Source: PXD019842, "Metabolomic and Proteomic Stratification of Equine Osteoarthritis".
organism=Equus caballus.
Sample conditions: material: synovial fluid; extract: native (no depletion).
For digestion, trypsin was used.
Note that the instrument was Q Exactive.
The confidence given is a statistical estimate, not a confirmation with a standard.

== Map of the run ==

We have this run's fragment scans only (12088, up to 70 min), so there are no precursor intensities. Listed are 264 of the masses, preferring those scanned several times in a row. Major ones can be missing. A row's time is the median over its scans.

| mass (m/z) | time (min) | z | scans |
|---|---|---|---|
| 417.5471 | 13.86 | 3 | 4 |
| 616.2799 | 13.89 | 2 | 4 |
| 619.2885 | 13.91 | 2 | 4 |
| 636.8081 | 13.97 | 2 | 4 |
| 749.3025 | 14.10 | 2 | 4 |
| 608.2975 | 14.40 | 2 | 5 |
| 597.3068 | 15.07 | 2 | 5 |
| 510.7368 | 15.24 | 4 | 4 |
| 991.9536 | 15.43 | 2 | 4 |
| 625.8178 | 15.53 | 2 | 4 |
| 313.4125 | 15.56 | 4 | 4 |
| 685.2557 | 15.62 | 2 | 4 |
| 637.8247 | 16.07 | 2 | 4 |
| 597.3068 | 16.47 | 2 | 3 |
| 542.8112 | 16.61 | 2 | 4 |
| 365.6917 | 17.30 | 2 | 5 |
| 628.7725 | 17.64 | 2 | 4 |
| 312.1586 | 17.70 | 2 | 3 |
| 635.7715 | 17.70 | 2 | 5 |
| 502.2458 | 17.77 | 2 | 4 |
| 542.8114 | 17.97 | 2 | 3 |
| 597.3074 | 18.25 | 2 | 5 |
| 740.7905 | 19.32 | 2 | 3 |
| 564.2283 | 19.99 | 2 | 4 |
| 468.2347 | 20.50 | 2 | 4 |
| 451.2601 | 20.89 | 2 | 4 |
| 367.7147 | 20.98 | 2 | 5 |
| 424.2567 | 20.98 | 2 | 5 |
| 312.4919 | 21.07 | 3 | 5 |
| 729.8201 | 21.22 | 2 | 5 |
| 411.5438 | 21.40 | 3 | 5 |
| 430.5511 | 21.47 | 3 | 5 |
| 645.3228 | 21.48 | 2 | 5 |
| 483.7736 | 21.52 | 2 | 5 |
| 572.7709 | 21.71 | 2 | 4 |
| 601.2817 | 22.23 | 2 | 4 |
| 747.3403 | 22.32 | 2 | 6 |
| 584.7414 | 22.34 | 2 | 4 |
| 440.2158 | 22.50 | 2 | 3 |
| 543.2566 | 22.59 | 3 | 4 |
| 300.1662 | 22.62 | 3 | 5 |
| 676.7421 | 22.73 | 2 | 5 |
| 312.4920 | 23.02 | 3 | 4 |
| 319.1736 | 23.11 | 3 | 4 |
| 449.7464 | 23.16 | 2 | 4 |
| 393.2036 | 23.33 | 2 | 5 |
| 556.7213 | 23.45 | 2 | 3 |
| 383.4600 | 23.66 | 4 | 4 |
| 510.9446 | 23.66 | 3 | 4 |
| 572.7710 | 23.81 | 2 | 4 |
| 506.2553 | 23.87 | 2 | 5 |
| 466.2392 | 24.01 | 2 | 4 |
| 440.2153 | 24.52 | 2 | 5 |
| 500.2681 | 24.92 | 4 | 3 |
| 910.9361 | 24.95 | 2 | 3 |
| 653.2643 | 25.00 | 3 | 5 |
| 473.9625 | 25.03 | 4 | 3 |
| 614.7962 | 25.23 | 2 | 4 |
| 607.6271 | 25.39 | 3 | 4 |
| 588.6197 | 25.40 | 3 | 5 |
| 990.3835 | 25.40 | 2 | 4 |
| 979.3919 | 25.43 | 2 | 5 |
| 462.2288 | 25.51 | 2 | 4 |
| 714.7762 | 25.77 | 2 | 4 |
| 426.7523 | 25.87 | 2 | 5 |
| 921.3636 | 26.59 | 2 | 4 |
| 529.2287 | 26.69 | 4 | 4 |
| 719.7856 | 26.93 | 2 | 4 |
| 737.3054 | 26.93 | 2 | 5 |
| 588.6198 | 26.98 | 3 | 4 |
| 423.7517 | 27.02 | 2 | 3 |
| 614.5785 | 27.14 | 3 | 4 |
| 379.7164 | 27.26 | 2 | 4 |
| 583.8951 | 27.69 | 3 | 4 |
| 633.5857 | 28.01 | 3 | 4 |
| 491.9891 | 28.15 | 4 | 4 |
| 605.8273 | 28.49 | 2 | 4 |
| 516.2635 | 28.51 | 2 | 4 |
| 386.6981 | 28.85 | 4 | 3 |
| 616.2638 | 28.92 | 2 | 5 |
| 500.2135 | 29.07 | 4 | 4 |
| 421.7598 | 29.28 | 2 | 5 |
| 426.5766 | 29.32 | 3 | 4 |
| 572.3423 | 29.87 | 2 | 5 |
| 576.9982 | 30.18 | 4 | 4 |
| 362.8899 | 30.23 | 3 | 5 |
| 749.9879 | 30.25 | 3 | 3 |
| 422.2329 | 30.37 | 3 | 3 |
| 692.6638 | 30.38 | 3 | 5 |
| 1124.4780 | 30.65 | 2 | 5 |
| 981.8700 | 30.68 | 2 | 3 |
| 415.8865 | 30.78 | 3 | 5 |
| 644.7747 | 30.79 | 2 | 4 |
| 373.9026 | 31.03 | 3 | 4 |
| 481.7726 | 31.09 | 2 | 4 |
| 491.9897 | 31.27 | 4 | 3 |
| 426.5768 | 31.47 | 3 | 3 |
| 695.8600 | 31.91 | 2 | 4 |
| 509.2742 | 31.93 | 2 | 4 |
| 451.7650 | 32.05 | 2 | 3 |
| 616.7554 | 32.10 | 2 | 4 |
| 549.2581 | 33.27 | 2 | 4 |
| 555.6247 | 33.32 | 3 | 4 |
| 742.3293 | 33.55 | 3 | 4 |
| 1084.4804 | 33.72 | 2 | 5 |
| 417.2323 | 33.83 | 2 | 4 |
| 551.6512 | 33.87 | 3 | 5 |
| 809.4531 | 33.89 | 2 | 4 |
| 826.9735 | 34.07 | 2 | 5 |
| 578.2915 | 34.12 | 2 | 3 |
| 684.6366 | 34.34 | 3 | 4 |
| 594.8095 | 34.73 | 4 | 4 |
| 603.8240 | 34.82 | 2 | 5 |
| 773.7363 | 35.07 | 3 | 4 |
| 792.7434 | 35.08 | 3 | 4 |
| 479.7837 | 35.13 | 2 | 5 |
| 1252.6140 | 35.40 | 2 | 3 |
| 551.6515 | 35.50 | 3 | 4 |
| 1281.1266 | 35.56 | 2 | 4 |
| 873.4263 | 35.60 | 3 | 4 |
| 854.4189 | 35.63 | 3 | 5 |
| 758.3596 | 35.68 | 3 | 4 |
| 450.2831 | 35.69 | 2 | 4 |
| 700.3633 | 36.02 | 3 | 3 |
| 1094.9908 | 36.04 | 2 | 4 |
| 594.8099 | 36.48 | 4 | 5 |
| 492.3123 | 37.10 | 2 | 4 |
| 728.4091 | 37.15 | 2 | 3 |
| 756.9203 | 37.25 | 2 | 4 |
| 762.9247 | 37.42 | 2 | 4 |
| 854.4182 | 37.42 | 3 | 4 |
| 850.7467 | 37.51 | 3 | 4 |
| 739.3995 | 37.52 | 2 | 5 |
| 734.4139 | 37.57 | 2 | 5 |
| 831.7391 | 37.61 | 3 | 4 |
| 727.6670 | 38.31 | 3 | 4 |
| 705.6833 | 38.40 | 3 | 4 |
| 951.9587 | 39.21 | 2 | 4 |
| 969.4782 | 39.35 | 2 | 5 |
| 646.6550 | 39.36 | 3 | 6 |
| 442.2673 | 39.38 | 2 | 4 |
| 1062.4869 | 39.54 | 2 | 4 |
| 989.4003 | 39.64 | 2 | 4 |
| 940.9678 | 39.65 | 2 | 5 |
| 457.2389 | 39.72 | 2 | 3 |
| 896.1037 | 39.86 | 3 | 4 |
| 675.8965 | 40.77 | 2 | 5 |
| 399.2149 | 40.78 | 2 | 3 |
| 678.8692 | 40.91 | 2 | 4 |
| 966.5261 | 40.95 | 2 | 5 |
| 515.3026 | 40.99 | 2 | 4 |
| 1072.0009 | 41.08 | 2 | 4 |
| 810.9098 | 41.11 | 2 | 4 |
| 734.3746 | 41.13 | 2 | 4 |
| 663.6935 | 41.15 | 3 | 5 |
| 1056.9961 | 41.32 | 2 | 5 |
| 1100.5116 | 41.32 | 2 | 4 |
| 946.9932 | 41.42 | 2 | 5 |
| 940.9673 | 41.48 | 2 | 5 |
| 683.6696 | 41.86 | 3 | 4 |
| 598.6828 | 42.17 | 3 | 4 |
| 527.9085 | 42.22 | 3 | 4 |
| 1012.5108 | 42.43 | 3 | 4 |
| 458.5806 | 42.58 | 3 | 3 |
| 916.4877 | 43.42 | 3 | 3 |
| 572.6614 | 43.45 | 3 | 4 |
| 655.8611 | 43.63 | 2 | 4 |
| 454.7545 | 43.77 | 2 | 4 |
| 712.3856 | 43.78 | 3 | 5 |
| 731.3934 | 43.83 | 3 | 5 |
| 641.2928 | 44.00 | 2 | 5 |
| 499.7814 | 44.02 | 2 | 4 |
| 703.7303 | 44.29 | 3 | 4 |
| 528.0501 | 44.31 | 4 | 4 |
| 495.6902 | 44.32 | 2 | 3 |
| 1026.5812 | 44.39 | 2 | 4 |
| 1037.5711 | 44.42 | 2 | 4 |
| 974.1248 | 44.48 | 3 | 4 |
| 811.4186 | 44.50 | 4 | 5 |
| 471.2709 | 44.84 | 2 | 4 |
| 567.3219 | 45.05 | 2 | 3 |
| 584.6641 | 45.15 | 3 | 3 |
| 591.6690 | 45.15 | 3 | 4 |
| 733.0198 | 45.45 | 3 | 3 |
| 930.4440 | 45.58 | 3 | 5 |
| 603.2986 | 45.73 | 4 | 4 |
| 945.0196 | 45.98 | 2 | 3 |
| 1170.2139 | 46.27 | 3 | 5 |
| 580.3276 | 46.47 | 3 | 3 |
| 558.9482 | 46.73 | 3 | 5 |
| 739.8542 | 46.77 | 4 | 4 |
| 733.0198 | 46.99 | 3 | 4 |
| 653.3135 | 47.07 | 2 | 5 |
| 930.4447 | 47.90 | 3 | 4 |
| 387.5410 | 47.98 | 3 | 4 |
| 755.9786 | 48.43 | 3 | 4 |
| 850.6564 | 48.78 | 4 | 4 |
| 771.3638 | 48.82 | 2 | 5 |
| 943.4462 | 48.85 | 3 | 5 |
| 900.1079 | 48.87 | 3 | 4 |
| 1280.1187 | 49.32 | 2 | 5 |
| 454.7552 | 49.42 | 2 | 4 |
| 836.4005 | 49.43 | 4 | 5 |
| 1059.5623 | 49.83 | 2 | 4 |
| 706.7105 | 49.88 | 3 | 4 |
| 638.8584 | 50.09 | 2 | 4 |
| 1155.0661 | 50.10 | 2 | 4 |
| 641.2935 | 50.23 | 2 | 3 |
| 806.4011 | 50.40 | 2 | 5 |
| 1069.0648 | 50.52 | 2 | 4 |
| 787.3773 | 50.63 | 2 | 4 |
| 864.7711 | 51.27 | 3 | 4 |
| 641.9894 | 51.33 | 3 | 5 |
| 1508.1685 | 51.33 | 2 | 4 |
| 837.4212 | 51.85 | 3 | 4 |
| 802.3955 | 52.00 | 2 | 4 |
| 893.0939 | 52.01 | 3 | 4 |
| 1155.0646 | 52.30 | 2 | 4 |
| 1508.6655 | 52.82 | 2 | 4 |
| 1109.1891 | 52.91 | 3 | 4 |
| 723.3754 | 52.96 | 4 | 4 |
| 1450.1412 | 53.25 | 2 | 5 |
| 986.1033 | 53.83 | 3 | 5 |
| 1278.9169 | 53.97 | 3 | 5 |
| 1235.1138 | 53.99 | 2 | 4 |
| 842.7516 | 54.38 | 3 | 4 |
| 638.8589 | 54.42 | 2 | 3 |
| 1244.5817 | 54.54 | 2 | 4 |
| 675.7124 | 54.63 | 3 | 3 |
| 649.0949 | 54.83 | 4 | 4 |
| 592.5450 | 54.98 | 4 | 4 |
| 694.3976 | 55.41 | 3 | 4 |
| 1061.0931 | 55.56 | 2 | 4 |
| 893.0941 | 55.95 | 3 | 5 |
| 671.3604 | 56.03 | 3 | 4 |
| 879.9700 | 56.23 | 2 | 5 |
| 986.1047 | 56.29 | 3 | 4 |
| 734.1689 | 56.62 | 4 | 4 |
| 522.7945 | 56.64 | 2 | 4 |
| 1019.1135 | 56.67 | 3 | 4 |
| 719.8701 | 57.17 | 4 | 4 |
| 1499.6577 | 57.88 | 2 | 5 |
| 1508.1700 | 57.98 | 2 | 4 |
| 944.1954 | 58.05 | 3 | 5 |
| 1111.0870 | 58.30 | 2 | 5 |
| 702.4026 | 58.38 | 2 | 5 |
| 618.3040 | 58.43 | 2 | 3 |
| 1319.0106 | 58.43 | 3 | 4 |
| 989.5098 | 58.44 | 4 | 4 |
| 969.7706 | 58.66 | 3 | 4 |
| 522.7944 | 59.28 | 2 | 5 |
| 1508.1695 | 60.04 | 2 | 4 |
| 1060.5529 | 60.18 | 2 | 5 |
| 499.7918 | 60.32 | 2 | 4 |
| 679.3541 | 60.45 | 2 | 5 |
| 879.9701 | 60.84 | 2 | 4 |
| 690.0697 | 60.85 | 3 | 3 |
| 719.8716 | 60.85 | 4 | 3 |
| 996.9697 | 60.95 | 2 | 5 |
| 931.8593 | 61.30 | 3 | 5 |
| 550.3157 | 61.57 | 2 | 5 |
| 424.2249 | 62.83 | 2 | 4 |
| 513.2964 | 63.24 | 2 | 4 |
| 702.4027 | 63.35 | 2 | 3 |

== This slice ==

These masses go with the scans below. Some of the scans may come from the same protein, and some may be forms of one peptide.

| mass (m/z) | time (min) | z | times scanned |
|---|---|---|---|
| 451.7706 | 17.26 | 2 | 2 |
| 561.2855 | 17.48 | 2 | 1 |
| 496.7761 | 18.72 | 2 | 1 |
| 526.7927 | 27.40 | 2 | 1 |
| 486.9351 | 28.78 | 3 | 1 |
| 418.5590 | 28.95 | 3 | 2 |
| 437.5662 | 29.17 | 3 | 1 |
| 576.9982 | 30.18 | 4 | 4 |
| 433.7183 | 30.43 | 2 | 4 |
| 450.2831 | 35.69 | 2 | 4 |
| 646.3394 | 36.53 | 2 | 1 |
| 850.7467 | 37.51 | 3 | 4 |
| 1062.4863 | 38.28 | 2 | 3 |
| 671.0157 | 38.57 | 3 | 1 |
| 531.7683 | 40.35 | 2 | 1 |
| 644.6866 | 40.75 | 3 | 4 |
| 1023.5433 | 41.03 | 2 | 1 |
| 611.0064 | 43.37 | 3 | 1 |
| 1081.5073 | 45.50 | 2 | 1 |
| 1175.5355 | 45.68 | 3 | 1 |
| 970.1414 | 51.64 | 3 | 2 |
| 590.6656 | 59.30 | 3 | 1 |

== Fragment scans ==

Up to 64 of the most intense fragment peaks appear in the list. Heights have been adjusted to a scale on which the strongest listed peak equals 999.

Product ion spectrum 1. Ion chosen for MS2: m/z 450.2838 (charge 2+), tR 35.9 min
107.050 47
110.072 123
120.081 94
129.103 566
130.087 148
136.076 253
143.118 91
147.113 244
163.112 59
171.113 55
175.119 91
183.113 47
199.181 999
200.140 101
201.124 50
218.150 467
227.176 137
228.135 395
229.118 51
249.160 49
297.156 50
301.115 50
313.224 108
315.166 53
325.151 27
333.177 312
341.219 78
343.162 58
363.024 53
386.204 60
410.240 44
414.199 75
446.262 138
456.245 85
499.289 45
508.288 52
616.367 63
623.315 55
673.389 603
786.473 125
Match: IIGGLLDAK
Estimated confidence: almost certain
Next best: none in contention
Protein: Haptoglobin (LOC100067869, F6XWM5)
Peak labels: 129.103 -> y1-H2O, 130.087 -> y1-NH3, 143.118 -> internal IG-CO, 147.113 -> y1, 171.113 -> internal IG, 199.181 -> a2, 200.140 -> y2-H2O, 201.124 -> y2-NH3, 218.150 -> y2, 227.176 -> b2, 228.135 -> internal IGG, 229.118 -> internal LD, 313.224 -> a4, 315.166 -> y3-H2O, 333.177 -> y3, 341.219 -> b4, 446.262 -> y4, 616.367 -> y6, 673.389 -> y7, 786.473 -> y8

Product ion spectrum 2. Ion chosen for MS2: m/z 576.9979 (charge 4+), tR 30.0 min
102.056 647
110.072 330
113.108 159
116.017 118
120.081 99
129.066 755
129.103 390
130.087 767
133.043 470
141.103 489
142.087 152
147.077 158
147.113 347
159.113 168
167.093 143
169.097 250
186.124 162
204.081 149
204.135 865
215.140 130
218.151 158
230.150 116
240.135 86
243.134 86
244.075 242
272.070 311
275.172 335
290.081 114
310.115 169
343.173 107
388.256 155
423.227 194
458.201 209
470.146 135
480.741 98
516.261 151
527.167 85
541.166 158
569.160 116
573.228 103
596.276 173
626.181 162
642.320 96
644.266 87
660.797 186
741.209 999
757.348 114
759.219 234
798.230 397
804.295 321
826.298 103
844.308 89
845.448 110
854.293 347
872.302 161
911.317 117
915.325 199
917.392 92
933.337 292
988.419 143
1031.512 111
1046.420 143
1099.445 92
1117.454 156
Match: EC(+57.02)C(+57.02)HGDLLEC(+57.02)ADD(+57.02)RADLAK
Estimated confidence: less likely
Next best: EC(+57.02)C(+57.02)HGDLLEC(+57.02)ADDRAD(+57.02)LAK (less likely); EC(+57.02)C(+57.02)HGDLLEC(+57.02)ADDRADLAK(+57.02) (less likely)
The peaks do not settle the modification site.
Protein: Albumin (ALB, P35747), if the peptide is right
Peak labels under the best match: 102.056 -> a1, 110.072 -> imm(H), 129.103 -> y1-H2O, 130.087 -> y1-NH3, 133.043 -> imm(C(cam)), 147.113 -> y1, 218.151 -> y2, 272.070 -> b2-H2O, 290.081 -> b2, 310.115 -> internal HGD, 343.173 -> internal RAD, 423.227 -> y7++, 470.146 -> internal C(+57.02)HGD, 480.741 -> y8++, 516.261 -> y9++, 569.160 -> b4-H2O, 596.276 -> y10++, 626.181 -> b5-H2O, 660.797 -> y11++, 741.209 -> b6-H2O, 759.219 -> b6, 844.308 -> a7, 845.448 -> y7, 854.293 -> b7-H2O, 872.302 -> b7, 1031.512 -> y9

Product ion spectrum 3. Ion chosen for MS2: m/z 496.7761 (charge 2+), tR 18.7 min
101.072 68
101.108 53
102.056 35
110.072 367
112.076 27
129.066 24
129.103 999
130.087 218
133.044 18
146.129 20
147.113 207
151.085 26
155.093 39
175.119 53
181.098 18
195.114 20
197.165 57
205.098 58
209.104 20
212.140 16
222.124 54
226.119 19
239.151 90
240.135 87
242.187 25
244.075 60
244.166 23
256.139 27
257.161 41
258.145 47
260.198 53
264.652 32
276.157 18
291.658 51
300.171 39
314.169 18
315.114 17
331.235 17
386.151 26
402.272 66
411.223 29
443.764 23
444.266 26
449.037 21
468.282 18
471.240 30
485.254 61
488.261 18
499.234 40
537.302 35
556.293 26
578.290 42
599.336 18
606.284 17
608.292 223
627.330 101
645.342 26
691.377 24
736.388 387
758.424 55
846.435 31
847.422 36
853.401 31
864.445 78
Match: KQPVEIEK plus a sodium ion in place of a proton (+21.982 Da), site not determined
Estimated confidence: highly likely
Next best: KQPVEEIK, carrying a sodium ion in place of a proton (+21.982 Da) at an undetermined site (less likely)
Two adjacent residues could be the other way round.
Protein: Haptoglobin (LOC100067869, F6XWM5)
Peak labels under the best match: 101.072 -> imm(Q), 101.108 -> a1, 102.056 -> imm(E), 129.103 -> y1-H2O, 130.087 -> y1-NH3, 147.113 -> y1, 239.151 -> b2-H2O, 240.135 -> b2-NH3, 257.161 -> b2, 411.223 -> y3, 488.261 -> precursor-NH3++, 736.388 -> y6, 846.435 -> b7, 847.422 -> y7-NH3, 864.445 -> y7

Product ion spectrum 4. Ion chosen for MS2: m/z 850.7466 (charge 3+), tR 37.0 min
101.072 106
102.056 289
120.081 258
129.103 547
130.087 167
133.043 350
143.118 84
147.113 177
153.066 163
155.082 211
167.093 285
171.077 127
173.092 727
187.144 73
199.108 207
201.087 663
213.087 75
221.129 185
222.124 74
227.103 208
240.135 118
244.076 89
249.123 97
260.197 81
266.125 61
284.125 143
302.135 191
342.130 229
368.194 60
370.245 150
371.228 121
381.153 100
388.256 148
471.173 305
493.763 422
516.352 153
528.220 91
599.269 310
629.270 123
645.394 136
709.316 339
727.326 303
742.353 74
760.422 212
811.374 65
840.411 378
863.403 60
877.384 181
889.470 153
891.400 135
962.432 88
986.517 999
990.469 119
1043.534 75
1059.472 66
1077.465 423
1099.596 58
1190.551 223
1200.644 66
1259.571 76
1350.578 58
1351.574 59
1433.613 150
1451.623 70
Match: AETFTFH(+57.02)ADIC(+57.02)TLPEDEKQIK
Estimated confidence: more likely than not
Next best: none in contention
Protein: Albumin (ALB, P35747), if the peptide is right
Peak labels: 101.072 -> imm(Q), 102.056 -> imm(E), 120.081 -> imm(F), 129.103 -> y1-H2O, 130.087 -> y1-NH3, 133.043 -> imm(C(cam)), 147.113 -> y1, 173.092 -> a2, 199.108 -> internal PE-CO, 201.087 -> b2, 221.129 -> internal TF-CO, 227.103 -> internal PE, 249.123 -> internal TF, 260.197 -> y2, 266.125 -> internal H(+57.02)A, 284.125 -> b3-H2O, 302.135 -> b3, 342.130 -> internal PED, 370.245 -> y3-H2O, 371.228 -> y3-NH3, 381.153 -> internal H(+57.02)AD, 388.256 -> y3, 471.173 -> internal PEDE, 493.763 -> y8++, 516.352 -> y4, 528.220 -> internal FH(+57.02)AD, 599.269 -> internal PEDEK, 645.394 -> y5, 727.326 -> internal PEDEKQ, 760.422 -> y6, 863.403 -> a7, 889.470 -> y7, 891.400 -> b7, 962.432 -> b8, 986.517 -> y8, 1077.465 -> b9, 1099.596 -> y9, 1190.551 -> b10, 1200.644 -> y10, 1350.578 -> b11, 1351.574 -> b11 iso1, 1433.613 -> b12-H2O, 1451.623 -> b12

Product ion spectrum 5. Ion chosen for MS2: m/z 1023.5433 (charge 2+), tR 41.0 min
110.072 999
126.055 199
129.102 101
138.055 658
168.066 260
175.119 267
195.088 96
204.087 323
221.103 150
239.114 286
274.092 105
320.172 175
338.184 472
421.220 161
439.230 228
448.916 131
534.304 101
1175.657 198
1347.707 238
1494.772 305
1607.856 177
Match: SLHTLFGDK(+114.03)LC(+57.02)TVATLR
Estimated confidence: less likely
Next best: none in contention
Protein: Albumin (ALB, P35747), if the peptide is right
Peak labels: 110.072 -> imm(H), 175.119 -> y1, 221.103 -> internal HT-H2O, 239.114 -> internal HT, 320.172 -> b3-H2O, 338.184 -> b3, 421.220 -> b4-H2O, 439.230 -> b4, 534.304 -> b5-H2O, 1175.657 -> y9, 1347.707 -> y11, 1494.772 -> y12, 1607.856 -> y13

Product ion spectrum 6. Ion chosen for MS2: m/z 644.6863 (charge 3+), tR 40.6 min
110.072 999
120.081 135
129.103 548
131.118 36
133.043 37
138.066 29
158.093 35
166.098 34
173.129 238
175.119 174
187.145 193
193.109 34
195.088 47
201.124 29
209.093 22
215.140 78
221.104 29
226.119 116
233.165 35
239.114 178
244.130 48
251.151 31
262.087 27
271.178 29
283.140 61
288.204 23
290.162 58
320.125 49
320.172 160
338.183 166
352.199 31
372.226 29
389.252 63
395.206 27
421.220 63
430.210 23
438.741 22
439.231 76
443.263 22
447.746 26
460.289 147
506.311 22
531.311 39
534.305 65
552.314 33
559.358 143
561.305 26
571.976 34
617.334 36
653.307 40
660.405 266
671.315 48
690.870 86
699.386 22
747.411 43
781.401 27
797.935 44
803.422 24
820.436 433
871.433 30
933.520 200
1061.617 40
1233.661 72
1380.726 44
Match: SLHTLFGDKLC(+57.02)TVATLR
Estimated confidence: almost certain
Next best: none in contention
Protein: Albumin (ALB, P35747)
Peak labels: 110.072 -> imm(H), 120.081 -> imm(F), 133.043 -> imm(C(cam)), 158.093 -> y1-NH3, 173.129 -> a2, 175.119 -> y1, 187.145 -> internal TL-CO, 201.124 -> b2, 215.140 -> internal TL, 221.104 -> internal HT-H2O, 239.114 -> internal HT, 244.130 -> internal DK, 251.151 -> internal LH, 262.087 -> internal C(+57.02)T, 271.178 -> y2-NH3, 288.204 -> y2, 320.125 -> internal FGD, 320.172 -> b3-H2O, 338.183 -> b3, 352.199 -> internal LHT, 372.226 -> y3-NH3, 389.252 -> y3, 421.220 -> b4-H2O, 439.231 -> b4, 443.263 -> y4-NH3, 460.289 -> y4, 531.311 -> y9++, 534.305 -> b5-H2O, 552.314 -> b5, 559.358 -> y5, 617.334 -> y11++, 660.405 -> y6, 690.870 -> y12++, 699.386 -> b6, 747.411 -> y13++, 797.935 -> y14++, 820.436 -> y7, 871.433 -> b8, 933.520 -> y8, 1061.617 -> y9, 1233.661 -> y11, 1380.726 -> y12

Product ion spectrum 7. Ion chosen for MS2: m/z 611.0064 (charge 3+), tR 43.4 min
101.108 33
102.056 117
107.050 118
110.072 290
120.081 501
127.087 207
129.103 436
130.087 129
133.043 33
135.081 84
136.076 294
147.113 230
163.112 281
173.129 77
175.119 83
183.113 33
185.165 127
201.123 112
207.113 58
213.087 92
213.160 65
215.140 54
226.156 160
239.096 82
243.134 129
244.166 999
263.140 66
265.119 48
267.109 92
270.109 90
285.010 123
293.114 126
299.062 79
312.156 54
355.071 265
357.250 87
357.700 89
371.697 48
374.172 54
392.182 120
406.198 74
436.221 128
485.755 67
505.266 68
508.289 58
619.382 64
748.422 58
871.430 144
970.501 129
Match: KIEHSFEVIEYVLPK
Estimated confidence: almost certain
Next best: none in contention
Protein: Pregnancy zone protein (LOC100061763, F6REX3)
Peak labels: 101.108 -> a1, 102.056 -> imm(E), 110.072 -> imm(H), 120.081 -> imm(F), 129.103 -> y1-H2O, 130.087 -> y1-NH3, 136.076 -> imm(Y), 147.113 -> y1, 185.165 -> internal VI-CO, 213.160 -> internal VI, 215.140 -> internal IE-CO, 226.156 -> y2-H2O, 243.134 -> internal IE, 244.166 -> y2, 263.140 -> internal YV, 265.119 -> internal EY-CO, 267.109 -> internal EH, 293.114 -> internal EY, 357.250 -> y3, 371.697 -> b6++, 374.172 -> internal EYV-H2O, 392.182 -> internal EYV, 406.198 -> internal IEY, 436.221 -> b7++, 485.755 -> b8++, 505.266 -> internal VIEY, 508.289 -> b4, 619.382 -> y5, 748.422 -> y6, 871.430 -> b7, 970.501 -> b8

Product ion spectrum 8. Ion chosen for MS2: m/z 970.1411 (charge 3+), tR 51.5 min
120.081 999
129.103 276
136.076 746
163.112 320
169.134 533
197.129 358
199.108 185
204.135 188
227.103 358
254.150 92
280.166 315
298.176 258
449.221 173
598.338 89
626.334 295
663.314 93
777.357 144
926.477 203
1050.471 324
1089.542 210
Match: VPVGC(+57.02)LVSNYFPEPVTVSWNC(+57.02)D(+57.02)ALK
Estimated confidence: less likely
Next best: VPVGC(+57.02)LVSNYFPEPVTVSWNC(+57.02)DALK(+57.02) (less likely)
The peaks do not settle the modification site.
Protein: Immunoglobulin heavy constant mu (IGHM, H9GZQ9), if the peptide is right
Peak labels under the best match: 120.081 -> imm(F), 129.103 -> y1-H2O, 136.076 -> imm(Y), 169.134 -> a2, 197.129 -> b2, 199.108 -> internal PE-CO, 227.103 -> internal PE, 254.150 -> internal PVG, 280.166 -> internal PVT-H2O, 298.176 -> internal PVT, 598.338 -> a6, 626.334 -> b6, 663.314 -> y5, 777.357 -> y6, 926.477 -> b9, 1050.471 -> y8, 1089.542 -> b10

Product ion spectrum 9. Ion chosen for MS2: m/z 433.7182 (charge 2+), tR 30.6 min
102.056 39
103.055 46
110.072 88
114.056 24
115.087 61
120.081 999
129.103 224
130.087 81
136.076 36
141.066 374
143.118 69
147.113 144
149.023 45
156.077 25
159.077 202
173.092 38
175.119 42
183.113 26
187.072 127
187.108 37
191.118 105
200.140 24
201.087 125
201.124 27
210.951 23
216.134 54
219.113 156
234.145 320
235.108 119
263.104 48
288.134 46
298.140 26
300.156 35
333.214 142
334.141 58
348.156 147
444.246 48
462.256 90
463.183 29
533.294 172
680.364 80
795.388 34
Match: ADFAEVSK
Estimated confidence: almost certain
Next best: none in contention
Protein: Albumin (ALB, P35747)
Peak labels: 102.056 -> imm(E), 120.081 -> imm(F), 129.103 -> y1-H2O, 130.087 -> y1-NH3, 147.113 -> y1, 159.077 -> a2, 173.092 -> internal AE-CO, 187.072 -> b2, 187.108 -> internal VS, 191.118 -> internal FA-CO, 201.087 -> internal AE, 216.134 -> y2-H2O, 219.113 -> internal FA, 234.145 -> y2, 235.108 -> internal DF-CO, 263.104 -> internal DF, 300.156 -> internal AEV, 333.214 -> y3, 334.141 -> b3, 348.156 -> internal FAE, 444.246 -> y4-H2O, 462.256 -> y4, 463.183 -> internal DFAE, 533.294 -> y5, 680.364 -> y6, 795.388 -> y7

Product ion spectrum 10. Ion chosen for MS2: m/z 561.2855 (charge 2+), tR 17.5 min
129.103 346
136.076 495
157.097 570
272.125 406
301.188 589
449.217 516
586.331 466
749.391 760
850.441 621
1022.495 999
Match: VGDTYE(+57.02)RPK
Estimated confidence: about even
Next best: VGDTYERPK(+57.02) (less likely)
The peaks do not settle the modification site.
Protein: Fibronectin (FN1, Q28377), if the peptide is right
Peak labels under the best match: 129.103 -> a2, 136.076 -> imm(Y), 157.097 -> b2, 272.125 -> b3, 586.331 -> y4, 749.391 -> y5, 850.441 -> y6, 1022.495 -> y8

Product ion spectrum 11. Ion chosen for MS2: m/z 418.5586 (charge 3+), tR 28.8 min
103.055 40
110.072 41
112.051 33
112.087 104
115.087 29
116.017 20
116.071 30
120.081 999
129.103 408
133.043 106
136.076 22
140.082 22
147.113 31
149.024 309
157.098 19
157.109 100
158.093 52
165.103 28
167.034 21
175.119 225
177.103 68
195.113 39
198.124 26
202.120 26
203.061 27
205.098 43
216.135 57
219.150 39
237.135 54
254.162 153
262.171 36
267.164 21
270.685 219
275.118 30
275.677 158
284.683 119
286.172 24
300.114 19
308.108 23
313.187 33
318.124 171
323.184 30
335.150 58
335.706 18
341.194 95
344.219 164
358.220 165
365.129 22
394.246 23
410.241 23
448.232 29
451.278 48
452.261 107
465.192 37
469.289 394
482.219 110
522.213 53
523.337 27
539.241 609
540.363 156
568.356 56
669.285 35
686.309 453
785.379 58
Match: RPSKVFGFC(+57.02)R
Estimated confidence: almost certain
Next best: none in contention
Protein: Histidine-rich glycoprotein (hrg, A0A915VF08)
Peak labels: 112.087 -> imm(R-NH3), 120.081 -> imm(F), 133.043 -> imm(C(cam)), 157.109 -> y1-H2O, 158.093 -> y1-NH3, 175.119 -> y1, 177.103 -> internal FG-CO, 198.124 -> internal SK-H2O, 205.098 -> internal FG, 216.135 -> internal SK, 237.135 -> b2-NH3, 254.162 -> b2, 275.677 -> b5-H2O++, 284.683 -> b5++, 308.108 -> internal FC(+57.02), 313.187 -> internal PSK, 318.124 -> y2-NH3, 323.184 -> b3-H2O, 335.150 -> y2, 341.194 -> b3, 358.220 -> b6++, 365.129 -> internal GFC(+57.02), 451.278 -> b4-H2O, 452.261 -> b4-NH3, 465.192 -> y3-NH3, 469.289 -> b4, 482.219 -> y3, 522.213 -> y4-NH3, 539.241 -> y4, 540.363 -> a5, 568.356 -> b5, 669.285 -> y5-NH3, 686.309 -> y5, 785.379 -> y6

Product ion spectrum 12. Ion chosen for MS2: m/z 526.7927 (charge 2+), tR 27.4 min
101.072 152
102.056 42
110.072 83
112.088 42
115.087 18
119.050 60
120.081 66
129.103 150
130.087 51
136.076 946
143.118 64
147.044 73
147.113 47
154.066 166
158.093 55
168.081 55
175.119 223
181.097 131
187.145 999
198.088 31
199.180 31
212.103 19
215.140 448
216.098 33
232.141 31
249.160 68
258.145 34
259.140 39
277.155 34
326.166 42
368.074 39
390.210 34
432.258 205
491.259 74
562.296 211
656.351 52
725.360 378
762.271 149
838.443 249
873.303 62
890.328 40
Match: TLIYATNTR
Estimated confidence: almost certain
Next best: none in contention
Protein: Immunoglobulin V-set domain-containing protein (A0A5F5PZ33)
Peak labels: 112.088 -> imm(R-NH3), 136.076 -> imm(Y), 158.093 -> y1-NH3, 175.119 -> y1, 187.145 -> a2, 198.088 -> internal TN-H2O, 215.140 -> b2, 216.098 -> internal TN, 249.160 -> internal IY-CO, 259.140 -> y2-NH3, 277.155 -> internal IY, 390.210 -> y3, 491.259 -> y4, 562.296 -> y5, 725.360 -> y6, 838.443 -> y7

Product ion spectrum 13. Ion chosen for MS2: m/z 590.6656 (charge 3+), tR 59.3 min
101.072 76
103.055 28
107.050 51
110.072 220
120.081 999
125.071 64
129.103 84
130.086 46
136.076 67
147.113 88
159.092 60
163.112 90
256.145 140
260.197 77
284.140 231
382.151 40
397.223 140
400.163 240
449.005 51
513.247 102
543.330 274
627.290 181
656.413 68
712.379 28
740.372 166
Match: DFHINLFQVLPWLK
Estimated confidence: almost certain
Next best: none in contention
Protein: Complement factor B (CFB, A0A3Q2IDD2)
Peak labels: 101.072 -> imm(Q), 110.072 -> imm(H), 120.081 -> imm(F), 129.103 -> y1-H2O, 130.086 -> y1-NH3, 147.113 -> y1, 159.092 -> imm(W), 256.145 -> internal PW-CO, 260.197 -> y2, 284.140 -> internal PW, 382.151 -> b3-H2O, 397.223 -> internal LPW, 400.163 -> b3, 513.247 -> b4, 543.330 -> y4, 627.290 -> b5, 656.413 -> y5, 712.379 -> a6, 740.372 -> b6

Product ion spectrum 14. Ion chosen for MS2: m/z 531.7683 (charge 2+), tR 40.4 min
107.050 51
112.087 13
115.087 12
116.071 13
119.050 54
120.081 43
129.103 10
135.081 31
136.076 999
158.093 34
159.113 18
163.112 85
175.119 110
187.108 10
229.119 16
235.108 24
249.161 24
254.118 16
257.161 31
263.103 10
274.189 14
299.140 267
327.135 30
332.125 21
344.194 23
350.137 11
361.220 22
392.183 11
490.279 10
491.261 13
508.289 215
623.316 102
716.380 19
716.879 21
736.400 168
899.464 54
Match: YYLDFSVR
Estimated confidence: almost certain
Next best: none in contention
Protein: Histidine-rich glycoprotein (hrg, A0A915VF08)
Peak labels: 112.087 -> imm(R-NH3), 120.081 -> imm(F), 136.076 -> imm(Y), 158.093 -> y1-NH3, 159.113 -> internal SV-CO, 175.119 -> y1, 187.108 -> internal SV, 229.119 -> internal LD, 235.108 -> internal FS, 257.161 -> y2-NH3, 263.103 -> internal DF, 274.189 -> y2, 299.140 -> a2, 327.135 -> b2, 332.125 -> internal DFS-H2O, 344.194 -> y3-NH3, 350.137 -> internal DFS, 361.220 -> y3, 392.183 -> internal YLD, 490.279 -> y4-H2O, 491.261 -> y4-NH3, 508.289 -> y4, 623.316 -> y5, 736.400 -> y6, 899.464 -> y7

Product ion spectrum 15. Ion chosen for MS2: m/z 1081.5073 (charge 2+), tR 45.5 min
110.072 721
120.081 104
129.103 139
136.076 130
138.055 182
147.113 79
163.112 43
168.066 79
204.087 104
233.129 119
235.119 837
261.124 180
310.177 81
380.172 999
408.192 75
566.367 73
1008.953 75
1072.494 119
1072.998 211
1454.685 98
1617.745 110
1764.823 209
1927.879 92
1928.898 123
Match: HPYFYGPELLFHAEEYK plus a sodium ion in place of a proton (+21.982 Da), site not determined
Estimated confidence: about even
Next best: none in contention
Protein: Albumin (ALB, P35747), if the peptide is right
Peak labels: 110.072 -> imm(H), 120.081 -> imm(F), 129.103 -> y1-H2O, 136.076 -> imm(Y), 147.113 -> y1, 233.129 -> internal PY-CO, 235.119 -> b2, 261.124 -> internal PY, 310.177 -> y2, 380.172 -> b3-H2O, 408.192 -> internal PYF, 1072.494 -> precursor-H2O++, 1072.998 -> precursor-NH3++, 1454.685 -> y12, 1617.745 -> y13, 1764.823 -> y14, 1927.879 -> y15, 1928.898 -> y15 iso1

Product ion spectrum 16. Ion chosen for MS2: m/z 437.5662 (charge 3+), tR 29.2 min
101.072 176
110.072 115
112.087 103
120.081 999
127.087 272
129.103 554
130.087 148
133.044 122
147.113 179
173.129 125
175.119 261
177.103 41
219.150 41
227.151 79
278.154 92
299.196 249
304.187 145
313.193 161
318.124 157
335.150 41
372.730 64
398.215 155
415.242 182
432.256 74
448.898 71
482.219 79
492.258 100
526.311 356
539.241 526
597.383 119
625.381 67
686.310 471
Against scan 11, the neutral mass is about 57.02 Da heavier. The peaks in common include that scan's y1, y2, y3, y4 and y5. Moved by the same mass, divided by the ion's charge: that scan's b3 to 398.215, b4 to 526.311, b5 to 625.381, b5++ to 313.193.
Match: (+57.02)-RPSKVFGFC(+57.02)R
Estimated confidence: more likely than not
Next best: none in contention
Protein: Histidine-rich glycoprotein (hrg, A0A915VF08), if the peptide is right
Peak labels: 112.087 -> imm(R-NH3), 120.081 -> imm(F), 133.044 -> imm(C(cam)), 175.119 -> y1, 304.187 -> b5-H2O++, 313.193 -> b5++, 318.124 -> y2-NH3, 335.150 -> y2, 398.215 -> b3, 415.242 -> b7++, 482.219 -> y3, 526.311 -> b4, 539.241 -> y4, 597.383 -> a5, 625.381 -> b5, 686.310 -> y5

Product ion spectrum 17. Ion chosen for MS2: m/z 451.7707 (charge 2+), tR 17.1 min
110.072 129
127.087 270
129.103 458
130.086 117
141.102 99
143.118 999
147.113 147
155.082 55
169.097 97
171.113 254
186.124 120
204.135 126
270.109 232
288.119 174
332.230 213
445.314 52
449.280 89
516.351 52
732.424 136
Match: AVDTALK(+57.02)K
Estimated confidence: more likely than not
Next best: none in contention
Protein: Thiol proteinase inhibitor (KNG1, F7C0D9), if the peptide is right
Peak labels: 129.103 -> y1-H2O, 130.086 -> y1-NH3, 143.118 -> a2, 147.113 -> y1, 171.113 -> b2, 270.109 -> internal DTA-H2O, 288.119 -> internal DTA, 332.230 -> y2, 445.314 -> y3, 516.351 -> y4, 732.424 -> y6

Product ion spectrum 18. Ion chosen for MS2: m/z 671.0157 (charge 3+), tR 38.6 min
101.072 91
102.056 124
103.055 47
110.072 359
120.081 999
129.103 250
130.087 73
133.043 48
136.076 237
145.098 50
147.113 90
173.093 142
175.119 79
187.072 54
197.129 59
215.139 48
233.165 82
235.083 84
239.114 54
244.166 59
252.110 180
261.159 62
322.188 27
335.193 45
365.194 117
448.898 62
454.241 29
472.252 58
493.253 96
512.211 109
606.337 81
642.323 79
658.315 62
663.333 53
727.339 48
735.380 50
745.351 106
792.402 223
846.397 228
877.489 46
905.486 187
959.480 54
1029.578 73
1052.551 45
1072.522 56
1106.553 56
Match: NHLQLEGLFLTSGEHTSK
Estimated confidence: almost certain
Next best: none in contention
Protein: Apolipoprotein B (APOB, A0A3Q2HRX3)
Peak labels: 101.072 -> imm(Q), 102.056 -> imm(E), 110.072 -> imm(H), 120.081 -> imm(F), 129.103 -> y1-H2O, 130.087 -> y1-NH3, 147.113 -> y1, 187.072 -> internal EG, 197.129 -> internal LT-H2O, 215.139 -> internal LT, 233.165 -> internal LF-CO, 235.083 -> b2-NH3, 239.114 -> internal HT, 252.110 -> b2, 261.159 -> internal LF, 335.193 -> y3, 365.194 -> b3, 454.241 -> y4-H2O, 472.252 -> y4, 493.253 -> b4, 606.337 -> b5, 658.315 -> y6, 727.339 -> y7-H2O, 735.380 -> b6, 745.351 -> y7, 792.402 -> b7, 846.397 -> y8, 877.489 -> a8, 905.486 -> b8, 959.480 -> y9, 1052.551 -> b9, 1106.553 -> y10

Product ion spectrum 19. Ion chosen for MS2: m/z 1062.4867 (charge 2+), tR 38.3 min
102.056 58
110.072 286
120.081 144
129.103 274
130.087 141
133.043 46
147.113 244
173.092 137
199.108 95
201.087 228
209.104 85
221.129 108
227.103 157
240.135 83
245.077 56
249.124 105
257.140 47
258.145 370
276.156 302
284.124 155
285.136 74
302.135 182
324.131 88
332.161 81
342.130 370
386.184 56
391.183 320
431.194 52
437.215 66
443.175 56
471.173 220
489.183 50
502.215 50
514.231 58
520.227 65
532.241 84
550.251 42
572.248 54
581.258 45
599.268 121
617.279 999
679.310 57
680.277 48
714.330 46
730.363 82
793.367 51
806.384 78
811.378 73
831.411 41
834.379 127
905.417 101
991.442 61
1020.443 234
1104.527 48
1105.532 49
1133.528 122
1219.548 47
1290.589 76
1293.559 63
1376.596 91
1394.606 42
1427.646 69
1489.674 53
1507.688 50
Match: AETFTFHADIC(+57.02)TLPEDEK
Estimated confidence: almost certain
Next best: none in contention
Protein: Albumin (ALB, P35747)
Peak labels: 102.056 -> imm(E), 110.072 -> imm(H), 120.081 -> imm(F), 129.103 -> y1-H2O, 130.087 -> y1-NH3, 133.043 -> imm(C(cam)), 147.113 -> y1, 173.092 -> a2, 199.108 -> internal PE-CO, 201.087 -> b2, 209.104 -> internal HA, 221.129 -> internal TF-CO, 227.103 -> internal PE, 245.077 -> internal ED, 249.124 -> internal TF, 257.140 -> internal FH-CO, 258.145 -> y2-H2O, 276.156 -> y2, 284.124 -> b3-H2O, 285.136 -> internal FH, 302.135 -> b3, 324.131 -> internal HAD, 342.130 -> internal PED, 386.184 -> internal TFH, 391.183 -> y3, 431.194 -> b4-H2O, 437.215 -> internal HADI, 471.173 -> internal PEDE, 502.215 -> y4-H2O, 520.227 -> y4, 532.241 -> b5-H2O, 550.251 -> b5, 599.268 -> y5-H2O, 617.279 -> y5, 679.310 -> b6-H2O, 714.330 -> y12++, 730.363 -> y6, 806.384 -> a7, 831.411 -> y7, 834.379 -> b7, 905.417 -> b8, 991.442 -> y8, 1020.443 -> b9, 1104.527 -> y9, 1105.532 -> a10, 1133.528 -> b10, 1219.548 -> y10, 1290.589 -> y11, 1293.559 -> b11, 1376.596 -> b12-H2O, 1394.606 -> b12, 1427.646 -> y12, 1489.674 -> b13-H2O, 1507.688 -> b13

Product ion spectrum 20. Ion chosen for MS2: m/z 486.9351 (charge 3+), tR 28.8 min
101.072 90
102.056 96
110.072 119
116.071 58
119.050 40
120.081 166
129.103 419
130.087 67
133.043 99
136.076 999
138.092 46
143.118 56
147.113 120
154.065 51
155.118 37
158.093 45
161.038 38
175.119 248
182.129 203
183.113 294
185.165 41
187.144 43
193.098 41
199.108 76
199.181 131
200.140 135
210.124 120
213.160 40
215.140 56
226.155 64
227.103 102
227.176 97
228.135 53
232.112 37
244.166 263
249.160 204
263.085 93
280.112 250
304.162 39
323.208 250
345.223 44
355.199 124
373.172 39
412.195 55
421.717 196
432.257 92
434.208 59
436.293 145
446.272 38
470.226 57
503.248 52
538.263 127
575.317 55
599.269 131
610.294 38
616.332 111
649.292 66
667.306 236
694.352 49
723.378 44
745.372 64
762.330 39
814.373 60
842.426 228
Match: QVLLYPEKDEPK
Estimated confidence: almost certain
Next best: none in contention
Protein: Apolipoprotein B (APOB, A0A3Q2HRX3)
Peak labels: 101.072 -> a1, 102.056 -> imm(E), 129.103 -> y1-H2O, 130.087 -> y1-NH3, 136.076 -> imm(Y), 147.113 -> y1, 185.165 -> internal VL-CO, 199.108 -> internal PE-CO, 199.181 -> internal LL-CO, 200.140 -> a2, 210.124 -> b2-H2O, 213.160 -> internal VL, 226.155 -> y2-H2O, 227.103 -> internal PE, 227.176 -> internal LL, 228.135 -> b2, 244.166 -> y2, 323.208 -> b3-H2O, 355.199 -> y3-H2O, 373.172 -> internal EKD, 421.717 -> y7++, 436.293 -> b4-H2O, 470.226 -> y4-H2O, 503.248 -> y8++, 599.269 -> internal PEKDE, 616.332 -> y5, 745.372 -> y6, 842.426 -> y7

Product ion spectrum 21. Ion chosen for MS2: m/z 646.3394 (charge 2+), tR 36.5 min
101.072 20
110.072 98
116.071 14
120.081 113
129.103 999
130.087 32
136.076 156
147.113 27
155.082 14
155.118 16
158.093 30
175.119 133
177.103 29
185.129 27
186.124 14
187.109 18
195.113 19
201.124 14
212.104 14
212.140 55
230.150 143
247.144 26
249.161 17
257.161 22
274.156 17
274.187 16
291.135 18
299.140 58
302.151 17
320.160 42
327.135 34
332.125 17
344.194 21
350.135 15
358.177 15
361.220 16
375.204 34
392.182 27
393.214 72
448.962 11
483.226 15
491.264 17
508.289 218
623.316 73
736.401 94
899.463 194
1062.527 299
Against scan 14, this peptide measures about 229.14 Da heavier. Shared peaks include scan 14's y1, y2, y3, y4, y5, y6 and y7.
Match: TKYYLDFSVR
Estimated confidence: almost certain
Next best: none in contention
Protein: Histidine-rich glycoprotein (hrg, A0A915VF08)
Peak labels: 120.081 -> imm(F), 136.076 -> imm(Y), 158.093 -> y1-NH3, 175.119 -> y1, 187.109 -> internal SV, 212.140 -> b2-H2O, 230.150 -> b2, 257.161 -> y2-NH3, 274.187 -> y2, 299.140 -> internal YY-CO, 327.135 -> internal YY, 332.125 -> internal DFS-H2O, 344.194 -> y3-NH3, 350.135 -> internal DFS, 361.220 -> y3, 375.204 -> b3-H2O, 392.182 -> internal YLD, 393.214 -> b3, 491.264 -> y4-NH3, 508.289 -> y4, 623.316 -> y5, 736.401 -> y6, 899.463 -> y7, 1062.527 -> y8

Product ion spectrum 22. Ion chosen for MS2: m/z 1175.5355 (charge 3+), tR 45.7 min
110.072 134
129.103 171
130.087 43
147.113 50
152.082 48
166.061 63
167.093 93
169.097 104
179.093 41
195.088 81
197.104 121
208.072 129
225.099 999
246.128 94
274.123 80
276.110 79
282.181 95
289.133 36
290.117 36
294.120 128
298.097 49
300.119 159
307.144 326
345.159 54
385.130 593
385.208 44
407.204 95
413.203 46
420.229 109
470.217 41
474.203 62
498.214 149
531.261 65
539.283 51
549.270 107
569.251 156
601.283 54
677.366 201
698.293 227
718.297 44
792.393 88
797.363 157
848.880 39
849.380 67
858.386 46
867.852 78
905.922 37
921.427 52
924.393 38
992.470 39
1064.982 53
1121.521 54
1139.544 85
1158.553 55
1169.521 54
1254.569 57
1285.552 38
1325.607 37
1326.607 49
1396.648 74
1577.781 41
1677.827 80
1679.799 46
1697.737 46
Match: SHC(+57.02)IAEVKEDDLPSDLPALAADFAEDKEIC(+57.02)K and a calcium ion in place of two protons (+37.947 Da), position not fixed by the fragments
Estimated confidence: highly likely
Next best: none in contention
Protein: Albumin (ALB, P35747)
Peak labels: 110.072 -> imm(H), 129.103 -> y1-H2O, 130.087 -> y1-NH3, 147.113 -> y1, 169.097 -> internal PA, 197.104 -> a2, 225.099 -> b2, 246.128 -> internal C(+57.02)I-CO, 274.123 -> internal C(+57.02)I, 282.181 -> internal LPA, 289.133 -> y2-H2O, 290.117 -> y2-NH3, 298.097 -> internal HC(+57.02), 300.119 -> internal PSD, 307.144 -> y2, 345.159 -> internal C(+57.02)IA, 385.130 -> b3, 413.203 -> internal LPSD, 420.229 -> y3, 470.217 -> a4, 474.203 -> internal C(+57.02)IAE, 498.214 -> b4, 531.261 -> y4-H2O, 539.283 -> internal PALAAD, 549.270 -> y4, 569.251 -> b5, 677.366 -> y5, 698.293 -> b6, 718.297 -> b12++, 792.393 -> y6, 797.363 -> b7, 867.852 -> b15++, 924.393 -> b16++, 992.470 -> y8, 1064.982 -> b19++, 1139.544 -> y9, 1169.521 -> b10, 1254.569 -> y10, 1325.607 -> y11, 1326.607 -> y11 iso1, 1396.648 -> y12, 1677.827 -> y15

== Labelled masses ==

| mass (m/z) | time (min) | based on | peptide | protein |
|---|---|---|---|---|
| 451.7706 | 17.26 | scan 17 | AVDTALK(+57.02)K (uncertain) | KNG1, if the peptide is right |
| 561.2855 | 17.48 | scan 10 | VGDTYE(+57.02)RPK (only a guess) | FN1, if the peptide is right |
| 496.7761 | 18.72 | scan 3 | KQPVEIEK and a sodium ion in place of a proton (+21.982 Da), position not fixed by the fragments | Haptoglobin (F6XWM5) |
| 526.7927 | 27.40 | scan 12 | TLIYATNTR | Immunoglobulin V-set domain-containing protein (A0A5F5PZ33) |
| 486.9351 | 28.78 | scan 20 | QVLLYPEKDEPK | APOB |
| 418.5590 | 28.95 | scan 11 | RPSKVFGFC(+57.02)R | hrg |
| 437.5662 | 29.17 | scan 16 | (+57.02)-RPSKVFGFC(+57.02)R (uncertain) | hrg, if the peptide is right |
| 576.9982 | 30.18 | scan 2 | EC(+57.02)C(+57.02)HGDLLEC(+57.02)ADD(+57.02)RADLAK (only a guess) | ALB, if the peptide is right |
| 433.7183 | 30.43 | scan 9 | ADFAEVSK | ALB |
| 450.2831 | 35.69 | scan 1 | IIGGLLDAK | Haptoglobin (F6XWM5) |
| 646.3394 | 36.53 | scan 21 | TKYYLDFSVR | hrg |
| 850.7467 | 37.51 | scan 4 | AETFTFH(+57.02)ADIC(+57.02)TLPEDEKQIK (uncertain) | ALB, if the peptide is right |
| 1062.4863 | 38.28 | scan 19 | AETFTFHADIC(+57.02)TLPEDEK | ALB |
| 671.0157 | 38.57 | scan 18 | NHLQLEGLFLTSGEHTSK | APOB |
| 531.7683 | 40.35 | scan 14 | YYLDFSVR | hrg |
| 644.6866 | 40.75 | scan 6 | SLHTLFGDKLC(+57.02)TVATLR | ALB |
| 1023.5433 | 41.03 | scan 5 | SLHTLFGDK(+114.03)LC(+57.02)TVATLR (only a guess) | ALB, if the peptide is right |
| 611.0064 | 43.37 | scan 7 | KIEHSFEVIEYVLPK | Pregnancy zone protein (F6REX3) |
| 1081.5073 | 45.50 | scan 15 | HPYFYGPELLFHAEEYK and a sodium ion in place of a proton (+21.982 Da), position not fixed by the fragments (only a guess) | ALB, if the peptide is right |
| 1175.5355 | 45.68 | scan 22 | SHC(+57.02)IAEVKEDDLPSDLPALAADFAEDKEIC(+57.02)K, carrying a calcium ion in place of two protons (+37.947 Da) at an undetermined site | ALB |
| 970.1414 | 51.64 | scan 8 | VPVGC(+57.02)LVSNYFPEPVTVSWNC(+57.02)D(+57.02)ALK (only a guess) | IGHM, if the peptide is right |
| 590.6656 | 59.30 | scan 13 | DFHINLFQVLPWLK | CFB |

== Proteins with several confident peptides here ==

- Scans 1 and 3: 2 peptides of Haptoglobin (LOC100067869, F6XWM5). These scans cover residues 122-130 and 188-195 of its 366 residues.
- Scans 6, 9, 19 and 22: 4 peptides of Albumin (ALB, P35747). These scans cover residues 89-105, 249-256, 310-340 and 527-544 of its 607 residues. Scans 2, 4, 5 and 15 may belong here too.
- Scans 11, 14 and 21: 3 peptides of Histidine-rich glycoprotein (hrg, A0A915VF08). These scans cover residues 195-204 and 213-222 of its 509 residues. Scan 16 may belong here too.
- Scans 18 and 20: 2 peptides of Apolipoprotein B (APOB, A0A3Q2HRX3). These scans cover residues 135-146 and 3561-3578 of its 4562 residues.